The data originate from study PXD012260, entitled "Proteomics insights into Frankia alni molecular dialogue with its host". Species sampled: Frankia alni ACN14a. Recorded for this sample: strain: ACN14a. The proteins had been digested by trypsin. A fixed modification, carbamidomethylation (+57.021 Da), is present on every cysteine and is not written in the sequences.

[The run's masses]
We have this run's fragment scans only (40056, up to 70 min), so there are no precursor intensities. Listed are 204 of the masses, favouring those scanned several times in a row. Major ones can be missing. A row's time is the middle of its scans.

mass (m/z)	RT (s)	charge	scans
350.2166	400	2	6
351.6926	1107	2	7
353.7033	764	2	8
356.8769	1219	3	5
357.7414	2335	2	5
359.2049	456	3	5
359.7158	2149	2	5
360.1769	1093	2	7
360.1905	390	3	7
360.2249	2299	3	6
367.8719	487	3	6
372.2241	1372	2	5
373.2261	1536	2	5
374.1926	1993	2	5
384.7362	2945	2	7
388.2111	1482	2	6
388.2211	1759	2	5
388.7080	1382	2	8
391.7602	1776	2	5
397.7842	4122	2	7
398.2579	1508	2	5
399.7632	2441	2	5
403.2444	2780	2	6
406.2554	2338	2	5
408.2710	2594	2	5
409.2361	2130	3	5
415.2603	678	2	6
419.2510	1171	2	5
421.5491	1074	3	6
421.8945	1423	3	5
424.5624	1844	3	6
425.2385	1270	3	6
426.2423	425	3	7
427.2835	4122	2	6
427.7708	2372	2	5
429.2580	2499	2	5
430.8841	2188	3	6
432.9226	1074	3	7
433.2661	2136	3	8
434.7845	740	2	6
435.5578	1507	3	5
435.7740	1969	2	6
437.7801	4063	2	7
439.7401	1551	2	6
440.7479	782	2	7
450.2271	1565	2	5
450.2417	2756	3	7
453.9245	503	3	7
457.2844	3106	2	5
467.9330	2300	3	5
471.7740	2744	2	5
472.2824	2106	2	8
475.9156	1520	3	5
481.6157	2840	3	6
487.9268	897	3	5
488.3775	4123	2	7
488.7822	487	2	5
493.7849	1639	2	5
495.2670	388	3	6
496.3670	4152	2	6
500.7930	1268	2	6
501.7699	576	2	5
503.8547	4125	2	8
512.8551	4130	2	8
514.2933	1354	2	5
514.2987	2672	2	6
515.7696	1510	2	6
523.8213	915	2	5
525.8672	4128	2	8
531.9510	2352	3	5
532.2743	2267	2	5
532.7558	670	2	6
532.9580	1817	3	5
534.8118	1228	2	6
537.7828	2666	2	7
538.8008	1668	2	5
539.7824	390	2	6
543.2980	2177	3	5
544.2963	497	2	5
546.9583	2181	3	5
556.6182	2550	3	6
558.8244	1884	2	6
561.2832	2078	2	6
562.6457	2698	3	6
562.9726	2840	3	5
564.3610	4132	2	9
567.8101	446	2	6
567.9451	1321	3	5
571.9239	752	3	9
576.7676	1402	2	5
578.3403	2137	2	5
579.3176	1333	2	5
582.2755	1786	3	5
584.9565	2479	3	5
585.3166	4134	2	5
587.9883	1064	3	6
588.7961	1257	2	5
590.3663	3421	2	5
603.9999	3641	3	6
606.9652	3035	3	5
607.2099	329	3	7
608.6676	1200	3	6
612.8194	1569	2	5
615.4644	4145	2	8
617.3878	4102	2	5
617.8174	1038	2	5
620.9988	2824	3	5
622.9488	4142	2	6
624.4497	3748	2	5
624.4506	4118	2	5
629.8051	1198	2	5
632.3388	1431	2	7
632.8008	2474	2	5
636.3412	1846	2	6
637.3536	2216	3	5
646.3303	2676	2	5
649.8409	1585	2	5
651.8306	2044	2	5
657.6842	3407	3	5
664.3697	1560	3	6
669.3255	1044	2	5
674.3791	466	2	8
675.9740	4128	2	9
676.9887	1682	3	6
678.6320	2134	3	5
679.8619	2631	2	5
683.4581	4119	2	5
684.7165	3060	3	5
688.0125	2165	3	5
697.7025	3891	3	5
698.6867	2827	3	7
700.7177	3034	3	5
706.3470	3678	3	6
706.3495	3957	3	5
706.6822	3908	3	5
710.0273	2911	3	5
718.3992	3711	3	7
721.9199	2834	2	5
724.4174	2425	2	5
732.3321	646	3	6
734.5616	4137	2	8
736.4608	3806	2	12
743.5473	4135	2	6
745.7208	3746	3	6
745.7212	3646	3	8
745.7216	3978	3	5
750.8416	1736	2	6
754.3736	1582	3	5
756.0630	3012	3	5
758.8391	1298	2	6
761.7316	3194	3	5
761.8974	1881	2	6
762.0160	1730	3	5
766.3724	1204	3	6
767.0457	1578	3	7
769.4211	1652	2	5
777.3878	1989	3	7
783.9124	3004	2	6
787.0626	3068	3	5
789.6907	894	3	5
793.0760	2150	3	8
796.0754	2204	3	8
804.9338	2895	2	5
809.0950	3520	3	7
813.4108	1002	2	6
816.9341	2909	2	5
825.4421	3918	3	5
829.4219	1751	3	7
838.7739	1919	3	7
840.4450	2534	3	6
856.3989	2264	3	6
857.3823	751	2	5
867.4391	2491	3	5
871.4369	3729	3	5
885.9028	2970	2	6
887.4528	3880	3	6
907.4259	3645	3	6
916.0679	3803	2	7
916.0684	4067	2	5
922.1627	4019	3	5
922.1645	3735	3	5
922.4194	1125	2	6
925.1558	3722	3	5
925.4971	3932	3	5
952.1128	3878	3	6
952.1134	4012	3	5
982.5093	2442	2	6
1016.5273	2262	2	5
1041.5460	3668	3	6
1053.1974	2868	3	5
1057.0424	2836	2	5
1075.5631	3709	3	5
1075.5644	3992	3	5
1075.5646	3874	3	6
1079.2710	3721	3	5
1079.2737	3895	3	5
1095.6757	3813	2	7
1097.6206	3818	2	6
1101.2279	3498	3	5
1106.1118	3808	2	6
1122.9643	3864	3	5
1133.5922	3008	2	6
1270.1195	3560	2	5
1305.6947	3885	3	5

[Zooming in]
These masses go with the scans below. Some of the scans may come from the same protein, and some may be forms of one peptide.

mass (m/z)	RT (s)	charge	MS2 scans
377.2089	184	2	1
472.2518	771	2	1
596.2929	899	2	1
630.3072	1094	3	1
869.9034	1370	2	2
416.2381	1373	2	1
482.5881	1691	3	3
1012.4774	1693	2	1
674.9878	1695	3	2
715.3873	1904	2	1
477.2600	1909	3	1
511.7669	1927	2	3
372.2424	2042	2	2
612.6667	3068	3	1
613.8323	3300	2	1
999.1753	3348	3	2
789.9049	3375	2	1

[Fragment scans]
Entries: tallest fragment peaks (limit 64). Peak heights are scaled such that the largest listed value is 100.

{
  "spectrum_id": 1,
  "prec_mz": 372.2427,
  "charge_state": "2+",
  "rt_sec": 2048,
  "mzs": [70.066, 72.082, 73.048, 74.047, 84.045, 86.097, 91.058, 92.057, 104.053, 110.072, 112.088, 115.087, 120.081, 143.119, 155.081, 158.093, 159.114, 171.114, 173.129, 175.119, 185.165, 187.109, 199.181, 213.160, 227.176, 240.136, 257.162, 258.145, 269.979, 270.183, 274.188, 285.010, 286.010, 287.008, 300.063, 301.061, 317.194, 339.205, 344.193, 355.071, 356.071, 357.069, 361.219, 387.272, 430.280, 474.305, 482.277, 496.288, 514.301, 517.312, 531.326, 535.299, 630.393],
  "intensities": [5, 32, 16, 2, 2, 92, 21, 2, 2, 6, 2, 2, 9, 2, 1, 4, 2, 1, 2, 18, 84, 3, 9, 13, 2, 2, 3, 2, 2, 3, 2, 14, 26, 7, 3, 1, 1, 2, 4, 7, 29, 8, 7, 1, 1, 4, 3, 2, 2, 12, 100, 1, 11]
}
Matched peaks: 175.119 y1 +R, 274.188 y2 +V, 361.219 y3 +S, 474.305 y4 +L, 531.326 y5 +G, 630.393 y6 +V, 213.160 b2 +LV, 270.183 b3 +G, 158.093 y1-NH3, 257.162 y2-NH3, 344.193 y3-NH3, 514.301 y5-NH3, 185.165 a2, 143.119 int. GL-CO, 159.114 int. SV-CO, 171.114 int. GL, 187.109 int. SV, 240.136 int. GLS-H2O, 258.145 int. GLS, 72.082 Imm-V, 86.097 Imm-L/I, 112.088 Imm-R-NH3
Putative IDs:
1. LVGLSVR	almost certain, 99%

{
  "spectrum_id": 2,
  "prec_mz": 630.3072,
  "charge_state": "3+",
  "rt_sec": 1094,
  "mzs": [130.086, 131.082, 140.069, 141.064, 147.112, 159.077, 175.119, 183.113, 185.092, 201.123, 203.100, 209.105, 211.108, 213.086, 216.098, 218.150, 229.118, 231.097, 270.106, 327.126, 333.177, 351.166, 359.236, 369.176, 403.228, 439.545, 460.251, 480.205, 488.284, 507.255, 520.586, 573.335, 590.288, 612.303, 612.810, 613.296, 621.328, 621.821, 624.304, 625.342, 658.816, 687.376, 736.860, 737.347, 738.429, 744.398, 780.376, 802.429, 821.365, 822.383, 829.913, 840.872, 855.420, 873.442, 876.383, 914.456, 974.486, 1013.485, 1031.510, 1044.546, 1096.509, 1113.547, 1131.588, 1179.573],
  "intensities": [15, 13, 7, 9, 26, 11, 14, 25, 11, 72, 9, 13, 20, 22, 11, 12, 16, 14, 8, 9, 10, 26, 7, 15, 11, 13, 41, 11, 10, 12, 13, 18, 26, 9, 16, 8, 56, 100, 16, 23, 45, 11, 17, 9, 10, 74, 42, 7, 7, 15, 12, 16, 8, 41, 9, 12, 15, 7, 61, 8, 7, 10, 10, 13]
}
Matched peaks: 175.119 y1 +R, 359.236 y3 +LA, 488.284 y4 +E, 625.342 y5 +H, 738.429 y6 +L, 1179.573 y10, 590.288 y10^2, 658.816 y11^2 +H, 736.860 y13^2 +GV, 780.376 y14^2 +S, 520.586 y14^3, 829.913 y15^2 +V, 231.097 b2 +ET, 822.383 b15^2, 213.086 b2-H2O, 203.100 a2, 624.304 parent-H2O^3
Putative IDs:
1. ETVSGVHGCSHLHELAR	almost certain, 99%
Apparently also in the isolation window: EVGTEGNLGGQAK, 2+, precursor 630.31. Ions: 147.112 y1, 218.150 y2, 229.118 b2, 403.228 y4, 460.251 y5, 573.335 y6, 687.376 y7, 744.398 y8, 873.442 y9, 974.486 y10, 1031.510 y11

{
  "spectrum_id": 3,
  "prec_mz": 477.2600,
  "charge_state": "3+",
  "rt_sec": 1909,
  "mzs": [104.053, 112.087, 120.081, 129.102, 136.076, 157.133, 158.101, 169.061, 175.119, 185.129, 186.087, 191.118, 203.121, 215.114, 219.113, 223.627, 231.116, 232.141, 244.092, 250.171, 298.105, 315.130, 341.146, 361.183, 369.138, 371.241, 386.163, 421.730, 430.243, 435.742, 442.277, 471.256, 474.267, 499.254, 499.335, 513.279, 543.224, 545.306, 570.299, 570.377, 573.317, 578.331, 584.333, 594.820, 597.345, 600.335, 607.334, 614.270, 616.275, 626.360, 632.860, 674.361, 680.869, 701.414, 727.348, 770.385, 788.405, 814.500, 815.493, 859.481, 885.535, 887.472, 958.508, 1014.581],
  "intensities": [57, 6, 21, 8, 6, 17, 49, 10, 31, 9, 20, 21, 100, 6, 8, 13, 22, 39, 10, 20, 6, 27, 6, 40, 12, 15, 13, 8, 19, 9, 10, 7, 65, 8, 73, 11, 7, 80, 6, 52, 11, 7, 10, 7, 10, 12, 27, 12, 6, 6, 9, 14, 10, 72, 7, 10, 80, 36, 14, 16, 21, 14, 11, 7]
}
Matched peaks: 499.335 y4, 250.171 y4^2, 570.377 y5 +A, 701.414 y6 +M, 814.500 y7 +L, 885.535 y8 +A, 1014.581 y9 +E, 600.335 y11^2 +AN, 231.116 b2 +MV, 616.275 b6, 129.102 y1-H2O, 203.121 a2, 471.256 parent-H2O^3, 315.130 int. ANE, 104.053 Imm-M, 112.087 Imm-R-NH3
Putative IDs:
1. MVANEALMAPVRK	almost certain, 99%
Apparently also in the isolation window: AFLRGENVAIEGR, 3+, precursor 477.93. Ions: 175.119 y1, 219.113 b2, 232.141 y2, 361.183 y3, 474.267 y4, 545.306 y5, 674.361 b6, 788.405 b7, 887.472 b8, 958.508 b9

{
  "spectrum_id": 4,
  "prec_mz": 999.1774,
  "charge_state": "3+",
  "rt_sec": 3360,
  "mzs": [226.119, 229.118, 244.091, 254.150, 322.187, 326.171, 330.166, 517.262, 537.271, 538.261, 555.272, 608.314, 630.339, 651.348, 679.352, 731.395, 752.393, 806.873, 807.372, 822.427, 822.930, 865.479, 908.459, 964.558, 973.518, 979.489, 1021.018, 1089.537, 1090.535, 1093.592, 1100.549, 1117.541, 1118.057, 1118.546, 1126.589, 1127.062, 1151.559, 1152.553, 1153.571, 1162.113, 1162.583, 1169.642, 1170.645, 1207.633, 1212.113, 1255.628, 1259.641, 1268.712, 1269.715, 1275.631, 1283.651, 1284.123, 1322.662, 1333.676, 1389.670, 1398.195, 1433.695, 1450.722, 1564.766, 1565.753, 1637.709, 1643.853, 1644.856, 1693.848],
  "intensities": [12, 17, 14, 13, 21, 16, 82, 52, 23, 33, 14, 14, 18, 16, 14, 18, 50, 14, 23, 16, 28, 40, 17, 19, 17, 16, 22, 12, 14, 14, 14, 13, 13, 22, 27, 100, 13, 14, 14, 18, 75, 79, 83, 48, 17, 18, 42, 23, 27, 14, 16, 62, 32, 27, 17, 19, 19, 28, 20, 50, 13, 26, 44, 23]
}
Matched peaks: nothing assigned
Putative IDs: unidentified
Seems to contain ions of: SHQLAAASAAAGDFANEIVPVEITLPDGTK, 3+, precursor 998.52. Ions: 517.262 y5, 608.314 b6, 679.352 b7, 731.395 y7, 908.459 b10, 973.518 y9, 979.489 b11, 1169.642 y11, 1268.712 y12

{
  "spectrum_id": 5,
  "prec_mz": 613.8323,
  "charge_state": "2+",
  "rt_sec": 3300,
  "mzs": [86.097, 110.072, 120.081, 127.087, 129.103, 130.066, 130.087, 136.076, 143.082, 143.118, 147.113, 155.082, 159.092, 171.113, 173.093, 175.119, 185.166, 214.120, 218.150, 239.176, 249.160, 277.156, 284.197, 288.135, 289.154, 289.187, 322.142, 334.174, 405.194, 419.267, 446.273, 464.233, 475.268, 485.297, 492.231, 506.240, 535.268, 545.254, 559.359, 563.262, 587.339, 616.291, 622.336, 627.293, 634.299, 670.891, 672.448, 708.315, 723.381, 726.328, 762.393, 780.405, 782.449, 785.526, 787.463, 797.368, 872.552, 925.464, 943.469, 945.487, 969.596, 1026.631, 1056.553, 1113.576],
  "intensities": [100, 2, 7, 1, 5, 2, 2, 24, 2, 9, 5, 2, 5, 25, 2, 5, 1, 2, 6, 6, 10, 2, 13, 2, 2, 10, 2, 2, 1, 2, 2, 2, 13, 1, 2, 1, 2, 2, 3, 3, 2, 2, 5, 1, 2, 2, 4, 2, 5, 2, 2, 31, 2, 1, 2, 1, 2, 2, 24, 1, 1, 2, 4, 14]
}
Matched peaks: 147.113 y1 +K, 218.150 y2 +A, 289.187 y3 +A, 475.268 y4 +W, 622.336 y5 +F, 723.381 y6 +T, 780.405 y7 +G, 943.469 y8 +Y, 1056.553 y9 +L, 1113.576 y10 +G, 171.113 b2 +IG, 284.197 b3 +L, 129.103 y1-H2O, 130.087 y1-NH3, 762.393 y7-H2O, 925.464 y8-H2O, 143.118 a2, 143.082 int. AA, 249.160 int. LY-CO, 277.156 int. LY, 322.142 int. YGT, 334.174 int. GLY, 405.194 int. FWA, 506.240 int. TFWA, 86.097 Imm-L/I, 120.081 Imm-F, 136.076 Imm-Y, 159.092 Imm-W
Putative IDs:
1. IGLYGTFWAAK	almost certain, 99%

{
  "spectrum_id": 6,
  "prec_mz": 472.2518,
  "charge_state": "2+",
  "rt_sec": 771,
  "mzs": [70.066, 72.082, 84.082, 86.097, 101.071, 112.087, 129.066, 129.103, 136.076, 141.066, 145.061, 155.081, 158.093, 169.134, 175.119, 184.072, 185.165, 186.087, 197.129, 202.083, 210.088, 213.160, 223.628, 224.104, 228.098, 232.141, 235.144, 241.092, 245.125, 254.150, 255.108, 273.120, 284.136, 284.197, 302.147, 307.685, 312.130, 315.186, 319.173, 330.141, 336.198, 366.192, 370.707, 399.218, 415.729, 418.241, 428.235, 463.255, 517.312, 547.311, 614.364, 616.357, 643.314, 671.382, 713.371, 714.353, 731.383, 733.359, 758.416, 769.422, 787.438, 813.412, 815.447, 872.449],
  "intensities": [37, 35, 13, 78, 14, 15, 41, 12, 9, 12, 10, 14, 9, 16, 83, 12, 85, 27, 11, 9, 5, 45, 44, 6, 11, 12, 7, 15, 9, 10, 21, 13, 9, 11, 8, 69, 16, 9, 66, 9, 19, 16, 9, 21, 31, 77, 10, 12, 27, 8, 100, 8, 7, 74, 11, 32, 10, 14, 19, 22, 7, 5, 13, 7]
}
Matched peaks: 175.119 y1 +R, 232.141 y2 +G, 319.173 y3 +S, 418.241 y4 +V, 517.312 y5 +V, 614.364 y6 +P, 307.685 y6^2, 671.382 y7 +G, 336.198 y7^2, 758.416 y8 +S, 129.066 b2 +AG, 186.087 b3 +G, 273.120 b4 +S, 330.141 b5 +G, 302.147 y3-NH3, 370.707 y8-H2O^2, 399.218 y9-H2O^2, 255.108 b4-H2O, 312.130 b5-H2O, 101.071 a2, 158.093 a3, 245.125 a4, 145.061 int. GS, 155.081 int. GP, 169.134 int. PV-CO, 184.072 int. GGS-H2O, 197.129 int. PV, 202.083 int. GGS, 254.150 int. GPV, 70.066 Imm-P, 72.082 Imm-V, 112.087 Imm-R-NH3
Putative IDs:
1. AGGSGPVVSGR	almost certain, 99%

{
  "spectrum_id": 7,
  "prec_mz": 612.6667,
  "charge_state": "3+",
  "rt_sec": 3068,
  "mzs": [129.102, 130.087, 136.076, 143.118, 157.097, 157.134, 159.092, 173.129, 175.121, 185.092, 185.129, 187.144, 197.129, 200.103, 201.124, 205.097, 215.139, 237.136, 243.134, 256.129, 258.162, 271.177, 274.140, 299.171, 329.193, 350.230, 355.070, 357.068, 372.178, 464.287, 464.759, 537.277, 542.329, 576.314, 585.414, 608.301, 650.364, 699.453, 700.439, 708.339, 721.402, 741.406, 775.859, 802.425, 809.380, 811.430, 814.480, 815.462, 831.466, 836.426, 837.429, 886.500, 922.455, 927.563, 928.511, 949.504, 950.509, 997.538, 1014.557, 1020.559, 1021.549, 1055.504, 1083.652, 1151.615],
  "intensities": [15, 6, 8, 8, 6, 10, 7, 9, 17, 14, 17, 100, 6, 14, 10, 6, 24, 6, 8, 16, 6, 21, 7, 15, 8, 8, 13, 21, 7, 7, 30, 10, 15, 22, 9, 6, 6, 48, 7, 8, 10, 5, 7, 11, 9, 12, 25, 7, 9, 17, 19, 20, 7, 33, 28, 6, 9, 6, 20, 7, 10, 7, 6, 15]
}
Matched peaks: 175.121 y1 +R, 585.414 y5, 700.439 y6 +D, 815.462 y7 +D, 886.500 y8 +A, 1014.557 y9 +Q, 1151.615 y10 +H, 576.314 y10^2, 811.430 y14^2, 215.139 b2 +TI, 950.509 b8, 1021.549 b9 +A, 997.538 y9-NH3, 802.425 y14-H2O^2, 197.129 b2-H2O, 187.144 a2, 372.178 int. EIE
Putative IDs:
1. TIEIEVHQADDLLIAR	almost certain, 99%

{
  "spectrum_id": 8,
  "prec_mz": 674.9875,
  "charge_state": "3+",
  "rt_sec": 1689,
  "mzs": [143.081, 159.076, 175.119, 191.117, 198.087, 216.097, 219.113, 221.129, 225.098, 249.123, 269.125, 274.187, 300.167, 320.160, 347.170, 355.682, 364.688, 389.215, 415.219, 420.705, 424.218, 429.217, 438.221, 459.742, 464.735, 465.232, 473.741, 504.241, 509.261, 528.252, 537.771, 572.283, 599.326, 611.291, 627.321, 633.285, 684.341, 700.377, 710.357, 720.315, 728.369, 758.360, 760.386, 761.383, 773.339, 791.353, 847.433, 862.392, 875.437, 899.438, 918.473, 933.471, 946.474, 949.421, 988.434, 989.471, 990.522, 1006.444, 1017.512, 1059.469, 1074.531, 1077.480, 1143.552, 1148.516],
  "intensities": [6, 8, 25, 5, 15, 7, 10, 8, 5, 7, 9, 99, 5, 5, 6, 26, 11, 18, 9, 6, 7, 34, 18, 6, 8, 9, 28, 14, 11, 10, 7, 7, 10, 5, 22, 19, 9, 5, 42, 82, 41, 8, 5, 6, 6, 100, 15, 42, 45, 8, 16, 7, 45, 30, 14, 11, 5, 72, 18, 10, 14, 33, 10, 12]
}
Matched peaks: 175.119 y1 +R, 274.187 y2 +V, 389.215 y3 +D, 504.241 y4 +D, 633.285 y5 +E, 720.315 y6 +S, 791.353 y7 +A, 862.392 y8 +A, 949.421 y9 +S, 1006.444 y10 +G, 1077.480 y11 +A, 1148.516 y12 +A, 528.252 b5, 627.321 b6 +V, 728.369 b7 +T, 364.688 b7^2, 875.437 b8 +F, 438.221 b8^2, 946.474 b9 +A, 473.741 b9^2, 1017.512 b10 +A, 509.261 b10^2, 1074.531 b11 +G, 537.771 b11^2, 773.339 y7-H2O, 988.434 y10-H2O, 1059.469 y11-H2O, 710.357 b7-H2O, 355.682 b7-H2O^2, 429.217 b8-H2O^2, 464.735 b9-H2O^2, 465.232 b9-NH3^2, 1143.552 b12-H2O, 572.283 b12-H2O^2, 599.326 a6, 700.377 a7, 918.473 a9, 143.081 int. AA, 159.076 int. SA, 191.117 int. FA-CO, 198.087 int. AGS-H2O, 216.097 int. AGS, 219.113 int. FA, 221.129 int. TF-CO, 249.123 int. TF, 320.160 int. TFA, 347.170 int. FAAG
Putative IDs:
1. ARGENVTFAAGSAASEDDVR	almost certain, 99%

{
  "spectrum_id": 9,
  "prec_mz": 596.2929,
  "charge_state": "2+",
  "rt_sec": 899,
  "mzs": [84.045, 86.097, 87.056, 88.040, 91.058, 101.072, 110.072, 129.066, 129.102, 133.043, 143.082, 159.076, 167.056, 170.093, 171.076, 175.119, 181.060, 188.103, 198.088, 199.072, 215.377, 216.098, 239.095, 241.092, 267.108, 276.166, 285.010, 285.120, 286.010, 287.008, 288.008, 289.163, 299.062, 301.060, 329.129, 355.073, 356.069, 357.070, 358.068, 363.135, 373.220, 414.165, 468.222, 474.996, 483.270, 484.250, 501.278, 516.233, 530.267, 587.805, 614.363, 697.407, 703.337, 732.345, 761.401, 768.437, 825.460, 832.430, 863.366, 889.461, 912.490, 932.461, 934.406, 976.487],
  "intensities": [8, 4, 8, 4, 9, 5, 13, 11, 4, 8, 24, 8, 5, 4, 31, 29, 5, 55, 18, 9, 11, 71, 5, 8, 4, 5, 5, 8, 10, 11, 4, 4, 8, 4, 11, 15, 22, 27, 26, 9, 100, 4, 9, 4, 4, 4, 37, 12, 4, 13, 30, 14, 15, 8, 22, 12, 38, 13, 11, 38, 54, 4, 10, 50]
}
Matched peaks: 175.119 y1 +R, 276.166 y2 +T, 373.220 y3 +P, 501.278 y4 +Q, 614.363 y5 +I, 761.401 y6 +M(+15.99), 832.430 y7 +A, 889.461 y8 +G, 976.487 y9 +S, 216.098 b2 +NT, 483.270 y4-H2O, 484.250 y4-NH3, 768.437 y7-CH4SO, 825.460 y8-CH4SO, 912.490 y9-CH4SO, 530.267 y10-H2O^2, 198.088 b2-H2O, 199.072 b2-NH3, 285.120 b3-H2O, 414.165 b5-NH3, 87.056 a1, 188.103 a2, 129.066 int. GA, 363.135 int. SGAM(+15.99), 84.045 Imm-Q-NH3, 86.097 Imm-L/I, 101.072 Imm-Q
Putative IDs:
1. NTSGAM(+15.99)IQPTR	almost certain, 99%

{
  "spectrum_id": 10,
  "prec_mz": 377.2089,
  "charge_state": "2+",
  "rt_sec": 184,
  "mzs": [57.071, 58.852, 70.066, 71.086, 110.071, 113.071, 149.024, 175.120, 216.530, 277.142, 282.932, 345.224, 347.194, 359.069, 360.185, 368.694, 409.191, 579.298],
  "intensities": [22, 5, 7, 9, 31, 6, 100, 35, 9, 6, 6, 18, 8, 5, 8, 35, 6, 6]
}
Matched peaks: nothing assigned
Putative IDs: none found

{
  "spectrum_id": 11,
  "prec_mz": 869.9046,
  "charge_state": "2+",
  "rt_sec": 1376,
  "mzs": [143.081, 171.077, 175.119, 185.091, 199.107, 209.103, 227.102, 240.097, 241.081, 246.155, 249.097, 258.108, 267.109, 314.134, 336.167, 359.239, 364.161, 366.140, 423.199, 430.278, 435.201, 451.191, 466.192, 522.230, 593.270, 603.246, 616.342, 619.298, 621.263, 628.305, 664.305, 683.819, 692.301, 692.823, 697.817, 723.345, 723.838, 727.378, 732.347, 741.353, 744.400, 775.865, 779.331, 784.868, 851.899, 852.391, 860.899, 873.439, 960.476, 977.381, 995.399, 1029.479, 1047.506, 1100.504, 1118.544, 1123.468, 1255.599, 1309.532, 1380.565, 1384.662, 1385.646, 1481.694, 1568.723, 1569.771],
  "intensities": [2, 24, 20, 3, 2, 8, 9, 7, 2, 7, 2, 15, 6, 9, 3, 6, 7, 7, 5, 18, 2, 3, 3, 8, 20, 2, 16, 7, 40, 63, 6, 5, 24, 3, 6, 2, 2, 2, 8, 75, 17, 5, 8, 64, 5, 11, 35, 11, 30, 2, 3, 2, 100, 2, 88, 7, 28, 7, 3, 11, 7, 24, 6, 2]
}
Matched peaks: nothing assigned
Putative IDs: none found

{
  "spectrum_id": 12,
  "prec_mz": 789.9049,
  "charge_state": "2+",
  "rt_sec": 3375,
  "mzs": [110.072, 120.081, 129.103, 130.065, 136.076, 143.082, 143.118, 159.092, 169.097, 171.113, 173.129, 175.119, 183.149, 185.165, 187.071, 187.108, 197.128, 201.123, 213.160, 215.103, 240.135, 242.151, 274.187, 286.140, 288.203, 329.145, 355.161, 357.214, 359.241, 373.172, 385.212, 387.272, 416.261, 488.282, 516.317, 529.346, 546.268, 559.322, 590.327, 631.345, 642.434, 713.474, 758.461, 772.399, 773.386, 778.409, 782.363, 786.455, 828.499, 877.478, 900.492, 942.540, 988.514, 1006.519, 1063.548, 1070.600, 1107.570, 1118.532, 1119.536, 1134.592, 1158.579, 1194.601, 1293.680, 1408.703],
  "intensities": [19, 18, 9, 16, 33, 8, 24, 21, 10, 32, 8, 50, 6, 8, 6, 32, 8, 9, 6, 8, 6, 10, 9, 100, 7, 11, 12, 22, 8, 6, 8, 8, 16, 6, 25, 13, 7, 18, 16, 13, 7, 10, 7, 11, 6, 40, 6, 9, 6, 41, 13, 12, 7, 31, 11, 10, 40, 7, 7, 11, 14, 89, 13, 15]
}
Matched peaks: 175.119 y1 +R, 274.187 y2 +V, 387.272 y3 +I, 516.317 y4 +E, 631.345 y5 +D, 778.409 y6 +F, 877.478 y7 +V, 1006.519 y8 +E, 1107.570 y9 +T, 1194.601 y10 +S, 1293.680 y11 +V, 1408.703 y12 +D, 171.113 b2 +VA, 286.140 b3 +D, 385.212 b4 +V, 988.514 y8-H2O, 143.118 a2, 357.214 a4, 169.097 int. VS-H2O, 185.165 int. IV-CO, 187.071 int. AD, 187.108 int. VS, 213.160 int. IV, 215.103 int. DV, 373.172 int. ADVS, 120.081 Imm-F
Putative IDs:
1. VADVSTEVFDEIVR	almost certain, 99%

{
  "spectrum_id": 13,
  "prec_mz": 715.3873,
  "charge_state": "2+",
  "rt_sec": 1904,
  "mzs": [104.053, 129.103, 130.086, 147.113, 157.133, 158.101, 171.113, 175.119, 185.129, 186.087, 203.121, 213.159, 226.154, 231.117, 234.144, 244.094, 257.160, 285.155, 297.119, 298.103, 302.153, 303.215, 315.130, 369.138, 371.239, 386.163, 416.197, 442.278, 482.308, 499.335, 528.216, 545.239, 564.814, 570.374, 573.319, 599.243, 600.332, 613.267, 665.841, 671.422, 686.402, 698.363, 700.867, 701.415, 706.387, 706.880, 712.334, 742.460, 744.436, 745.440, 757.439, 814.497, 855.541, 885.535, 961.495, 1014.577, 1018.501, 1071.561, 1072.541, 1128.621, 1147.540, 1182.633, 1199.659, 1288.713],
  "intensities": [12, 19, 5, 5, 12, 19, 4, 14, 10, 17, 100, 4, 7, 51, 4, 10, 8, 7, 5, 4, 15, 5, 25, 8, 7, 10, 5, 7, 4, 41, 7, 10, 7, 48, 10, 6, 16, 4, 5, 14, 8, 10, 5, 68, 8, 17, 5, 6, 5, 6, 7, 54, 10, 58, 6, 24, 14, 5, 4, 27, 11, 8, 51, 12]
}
Same neutral mass as scan 3, at another charge and at about the same time. The peaks in common include scan 3's b2, y4, y5, y6, y7, y8, y9 and y11^2.
Matched peaks: 147.113 y1 +K, 303.215 y2 +R, 499.335 y4 +PV, 570.374 y5 +A, 701.415 y6 +M, 814.497 y7 +L, 885.535 y8 +A, 1014.577 y9 +E, 1128.621 y10 +N, 564.814 y10^2, 1199.659 y11 +A, 600.332 y11^2, 231.117 b2 +MV, 302.153 b3 +A, 416.197 b4 +N, 545.239 b5 +E, 129.103 y1-H2O, 130.086 y1-NH3, 482.308 y4-NH3, 1182.633 y11-NH3, 528.216 b5-NH3, 712.334 b7-NH3, 203.121 a2, 706.387 parent-H2O^2, 706.880 parent-NH3^2, 157.133 int. AL-CO, 171.113 int. VA, 185.129 int. AL, 244.094 int. NE, 297.119 int. ANE-H2O, 315.130 int. ANE, 104.053 Imm-M
Putative IDs:
1. MVANEALMAPVRK	almost certain, 99%
Apparently also in the isolation window: AGGVEGGMTTGEPLR, 2+, precursor 716.35. Ions: 175.119 y1, 186.087 b3, 285.155 b4, 1018.501 y10, 1147.540 y11

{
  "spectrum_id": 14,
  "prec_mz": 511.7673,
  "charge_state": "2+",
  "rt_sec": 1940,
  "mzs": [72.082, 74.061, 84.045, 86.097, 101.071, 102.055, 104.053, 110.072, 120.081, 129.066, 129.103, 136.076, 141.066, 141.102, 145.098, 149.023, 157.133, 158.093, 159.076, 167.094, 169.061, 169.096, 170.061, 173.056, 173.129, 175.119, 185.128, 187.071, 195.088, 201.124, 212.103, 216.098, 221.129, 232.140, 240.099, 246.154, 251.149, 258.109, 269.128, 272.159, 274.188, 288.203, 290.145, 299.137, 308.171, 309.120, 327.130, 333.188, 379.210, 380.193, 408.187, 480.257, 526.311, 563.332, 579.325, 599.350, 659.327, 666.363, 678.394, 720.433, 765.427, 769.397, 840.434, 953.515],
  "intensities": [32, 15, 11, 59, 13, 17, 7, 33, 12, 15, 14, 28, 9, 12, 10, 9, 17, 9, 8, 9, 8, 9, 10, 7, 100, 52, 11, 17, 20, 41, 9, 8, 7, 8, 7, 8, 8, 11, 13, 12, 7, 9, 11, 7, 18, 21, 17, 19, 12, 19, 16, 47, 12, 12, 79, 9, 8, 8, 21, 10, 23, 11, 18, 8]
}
Matched peaks: 175.119 y1 +R, 232.140 y2 +G, 333.188 y3 +T, 480.257 y4 +F, 579.325 y5 +V, 678.394 y6 +V, 765.427 y7 +S, 187.071 b2 +EG, 258.109 b3 +A, 158.093 y1-NH3, 169.061 b2-H2O, 240.099 b3-H2O, 327.130 b4-H2O, 102.055 a1, 159.076 a2, 216.098 int. GAS, 72.082 Imm-V, 74.061 Imm-T, 84.045 Imm-E-H2O, 120.081 Imm-F
Putative IDs:
1. EGASVVFTGR	almost certain, 99%

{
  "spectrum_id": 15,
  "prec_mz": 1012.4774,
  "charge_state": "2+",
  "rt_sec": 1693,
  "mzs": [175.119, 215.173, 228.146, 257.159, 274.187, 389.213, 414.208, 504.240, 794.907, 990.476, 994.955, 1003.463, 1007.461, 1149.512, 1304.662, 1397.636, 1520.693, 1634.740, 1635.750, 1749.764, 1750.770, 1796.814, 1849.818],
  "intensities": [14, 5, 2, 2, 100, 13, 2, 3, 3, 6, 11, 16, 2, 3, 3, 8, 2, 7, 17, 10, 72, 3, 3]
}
Matched peaks: 175.119 y1 +R, 274.187 y2 +V, 389.213 y3 +D, 504.240 y4 +D, 228.146 b2 +AR, 414.208 b4 +GE, 1634.740 b17, 1749.764 b18 +D, 257.159 y2-NH3, 1003.463 parent-NH3^2, 1635.750 b17 iso1, 1750.770 b18 iso1
Putative IDs:
1. ARGENVTFAAGSAASEDDVR isolated at M+1	about even, 55%
2. ARGEN(+0.98)VTFAAGSAASEDDVR	less likely, 35%

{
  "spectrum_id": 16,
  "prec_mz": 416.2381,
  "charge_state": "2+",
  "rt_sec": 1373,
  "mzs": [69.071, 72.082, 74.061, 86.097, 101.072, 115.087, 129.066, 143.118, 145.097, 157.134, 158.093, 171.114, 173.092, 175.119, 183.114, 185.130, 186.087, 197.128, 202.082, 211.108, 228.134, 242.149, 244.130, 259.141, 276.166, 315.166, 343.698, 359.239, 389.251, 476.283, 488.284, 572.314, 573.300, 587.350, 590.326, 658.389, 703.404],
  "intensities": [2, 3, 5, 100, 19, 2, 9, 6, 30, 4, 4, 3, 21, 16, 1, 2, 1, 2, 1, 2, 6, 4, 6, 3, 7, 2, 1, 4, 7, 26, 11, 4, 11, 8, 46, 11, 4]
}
Matched peaks: 175.119 y1 +R, 276.166 y2 +T, 389.251 y3 +L, 476.283 y4 +S, 590.326 y5 +N, 703.404 y6 +I, 129.066 b2 +GA, 242.149 b3 +I, 158.093 y1-NH3, 259.141 y2-NH3, 572.314 y5-H2O, 573.300 y5-NH3, 343.698 y6-NH3^2, 101.072 a2, 157.134 int. AI-CO, 185.130 int. AI, 202.082 int. NS, 228.134 int. IN, 315.166 int. INS, 74.061 Imm-T, 86.097 Imm-L/I
Putative IDs:
1. GAINSLTR	almost certain, 99%

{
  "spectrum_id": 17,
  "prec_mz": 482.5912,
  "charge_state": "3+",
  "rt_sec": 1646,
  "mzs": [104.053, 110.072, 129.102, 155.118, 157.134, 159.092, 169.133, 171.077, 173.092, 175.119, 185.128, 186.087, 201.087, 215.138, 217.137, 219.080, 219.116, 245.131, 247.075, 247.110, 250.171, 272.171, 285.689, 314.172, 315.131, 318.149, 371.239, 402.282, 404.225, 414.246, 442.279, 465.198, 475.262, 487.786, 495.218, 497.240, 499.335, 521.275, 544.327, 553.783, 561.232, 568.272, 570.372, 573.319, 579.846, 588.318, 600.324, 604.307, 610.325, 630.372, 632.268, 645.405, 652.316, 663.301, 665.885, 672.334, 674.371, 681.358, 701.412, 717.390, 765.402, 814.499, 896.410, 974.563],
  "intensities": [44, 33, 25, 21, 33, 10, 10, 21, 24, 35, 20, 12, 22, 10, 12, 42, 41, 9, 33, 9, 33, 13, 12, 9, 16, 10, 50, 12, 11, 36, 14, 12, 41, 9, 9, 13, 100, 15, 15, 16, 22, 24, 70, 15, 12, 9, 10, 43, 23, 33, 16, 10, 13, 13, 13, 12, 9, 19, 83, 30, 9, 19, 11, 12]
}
Relative to scan 13, this peptide measures about 15.99 Da heavier. The peaks in common include scan 13's y4, y5, y6, y7 and y11^2. Moved by the same mass: scan 13's b2 to 247.110, b3 to 318.149, b5 to 561.232.
Matched peaks: 402.282 y3 +VRK, 499.335 y4 +P, 250.171 y4^2, 570.372 y5 +A, 285.689 y5^2, 701.412 y6 +M, 814.499 y7 +L, 600.324 y11^2, 247.110 b2 +M(+15.99)V, 318.149 b3 +A, 561.232 b5 +NE, 632.268 b6 +A, 129.102 y1-H2O, 568.272 b6-CH4SO, 681.358 b7-CH4SO, 219.116 a2, 314.172 int. EAL, 315.131 int. ANE, 104.053 Imm-M
Putative IDs:
1. M(+15.99)VANEALMAPVRK	almost certain, 99%

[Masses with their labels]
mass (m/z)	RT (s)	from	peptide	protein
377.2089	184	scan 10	no label	-
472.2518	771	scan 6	AGGSGPVVSGR	DUF2889 domain-containing protein (Q0RM13)
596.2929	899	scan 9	NTSGAM(+15.99)IQPTR	N-acetylmuramoyl-L-alanine amidase domain-containing protein (Q0RAY3)
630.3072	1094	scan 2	ETVSGVHGCSHLHELAR	DUF2889 domain-containing protein (Q0RM13)
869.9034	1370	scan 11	no label	-
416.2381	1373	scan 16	GAINSLTR	Oxidoreductase, short-chain dehydrogenase/reductase (Q0RIK0)
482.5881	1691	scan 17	M(+15.99)VANEALMAPVRK	Oxidoreductase, short-chain dehydrogenase/reductase (Q0RIK0)
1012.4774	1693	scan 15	ARGENVTFAAGSAASEDDVR isolated at M+1 (uncertain)	Oxidoreductase, short-chain dehydrogenase/reductase (Q0RIK0)
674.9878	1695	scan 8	ARGENVTFAAGSAASEDDVR	Oxidoreductase, short-chain dehydrogenase/reductase (Q0RIK0)
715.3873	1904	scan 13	MVANEALMAPVRK	Oxidoreductase, short-chain dehydrogenase/reductase (Q0RIK0)
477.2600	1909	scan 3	MVANEALMAPVRK	Oxidoreductase, short-chain dehydrogenase/reductase (Q0RIK0)
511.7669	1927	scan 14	EGASVVFTGR	Oxidoreductase, short-chain dehydrogenase/reductase (Q0RIK0)
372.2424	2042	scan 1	LVGLSVR	DUF2889 domain-containing protein (Q0RM13)
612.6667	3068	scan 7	TIEIEVHQADDLLIAR	DUF2889 domain-containing protein (Q0RM13)
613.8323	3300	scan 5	IGLYGTFWAAK	Oxidoreductase, short-chain dehydrogenase/reductase (Q0RIK0)
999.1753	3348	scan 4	no label	-
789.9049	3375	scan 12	VADVSTEVFDEIVR	Oxidoreductase, short-chain dehydrogenase/reductase (Q0RIK0)

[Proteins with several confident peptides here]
- Scans 1, 2, 6 and 7: 4 peptides of DUF2889 domain-containing protein (FRAAL2795, Q0RM13). These scans cover residues 5-20, 79-85, 94-110 and 177-187 of its 231 residues.
- Scans 3, 5, 8, 12, 13, 14, 15, 16 and 17: 6 peptides of Oxidoreductase, short-chain dehydrogenase/reductase (FRAAL4026, Q0RIK0). These scans cover residues 31-40, 54-73, 108-132, 169-176 and 207-219 of its 275 residues.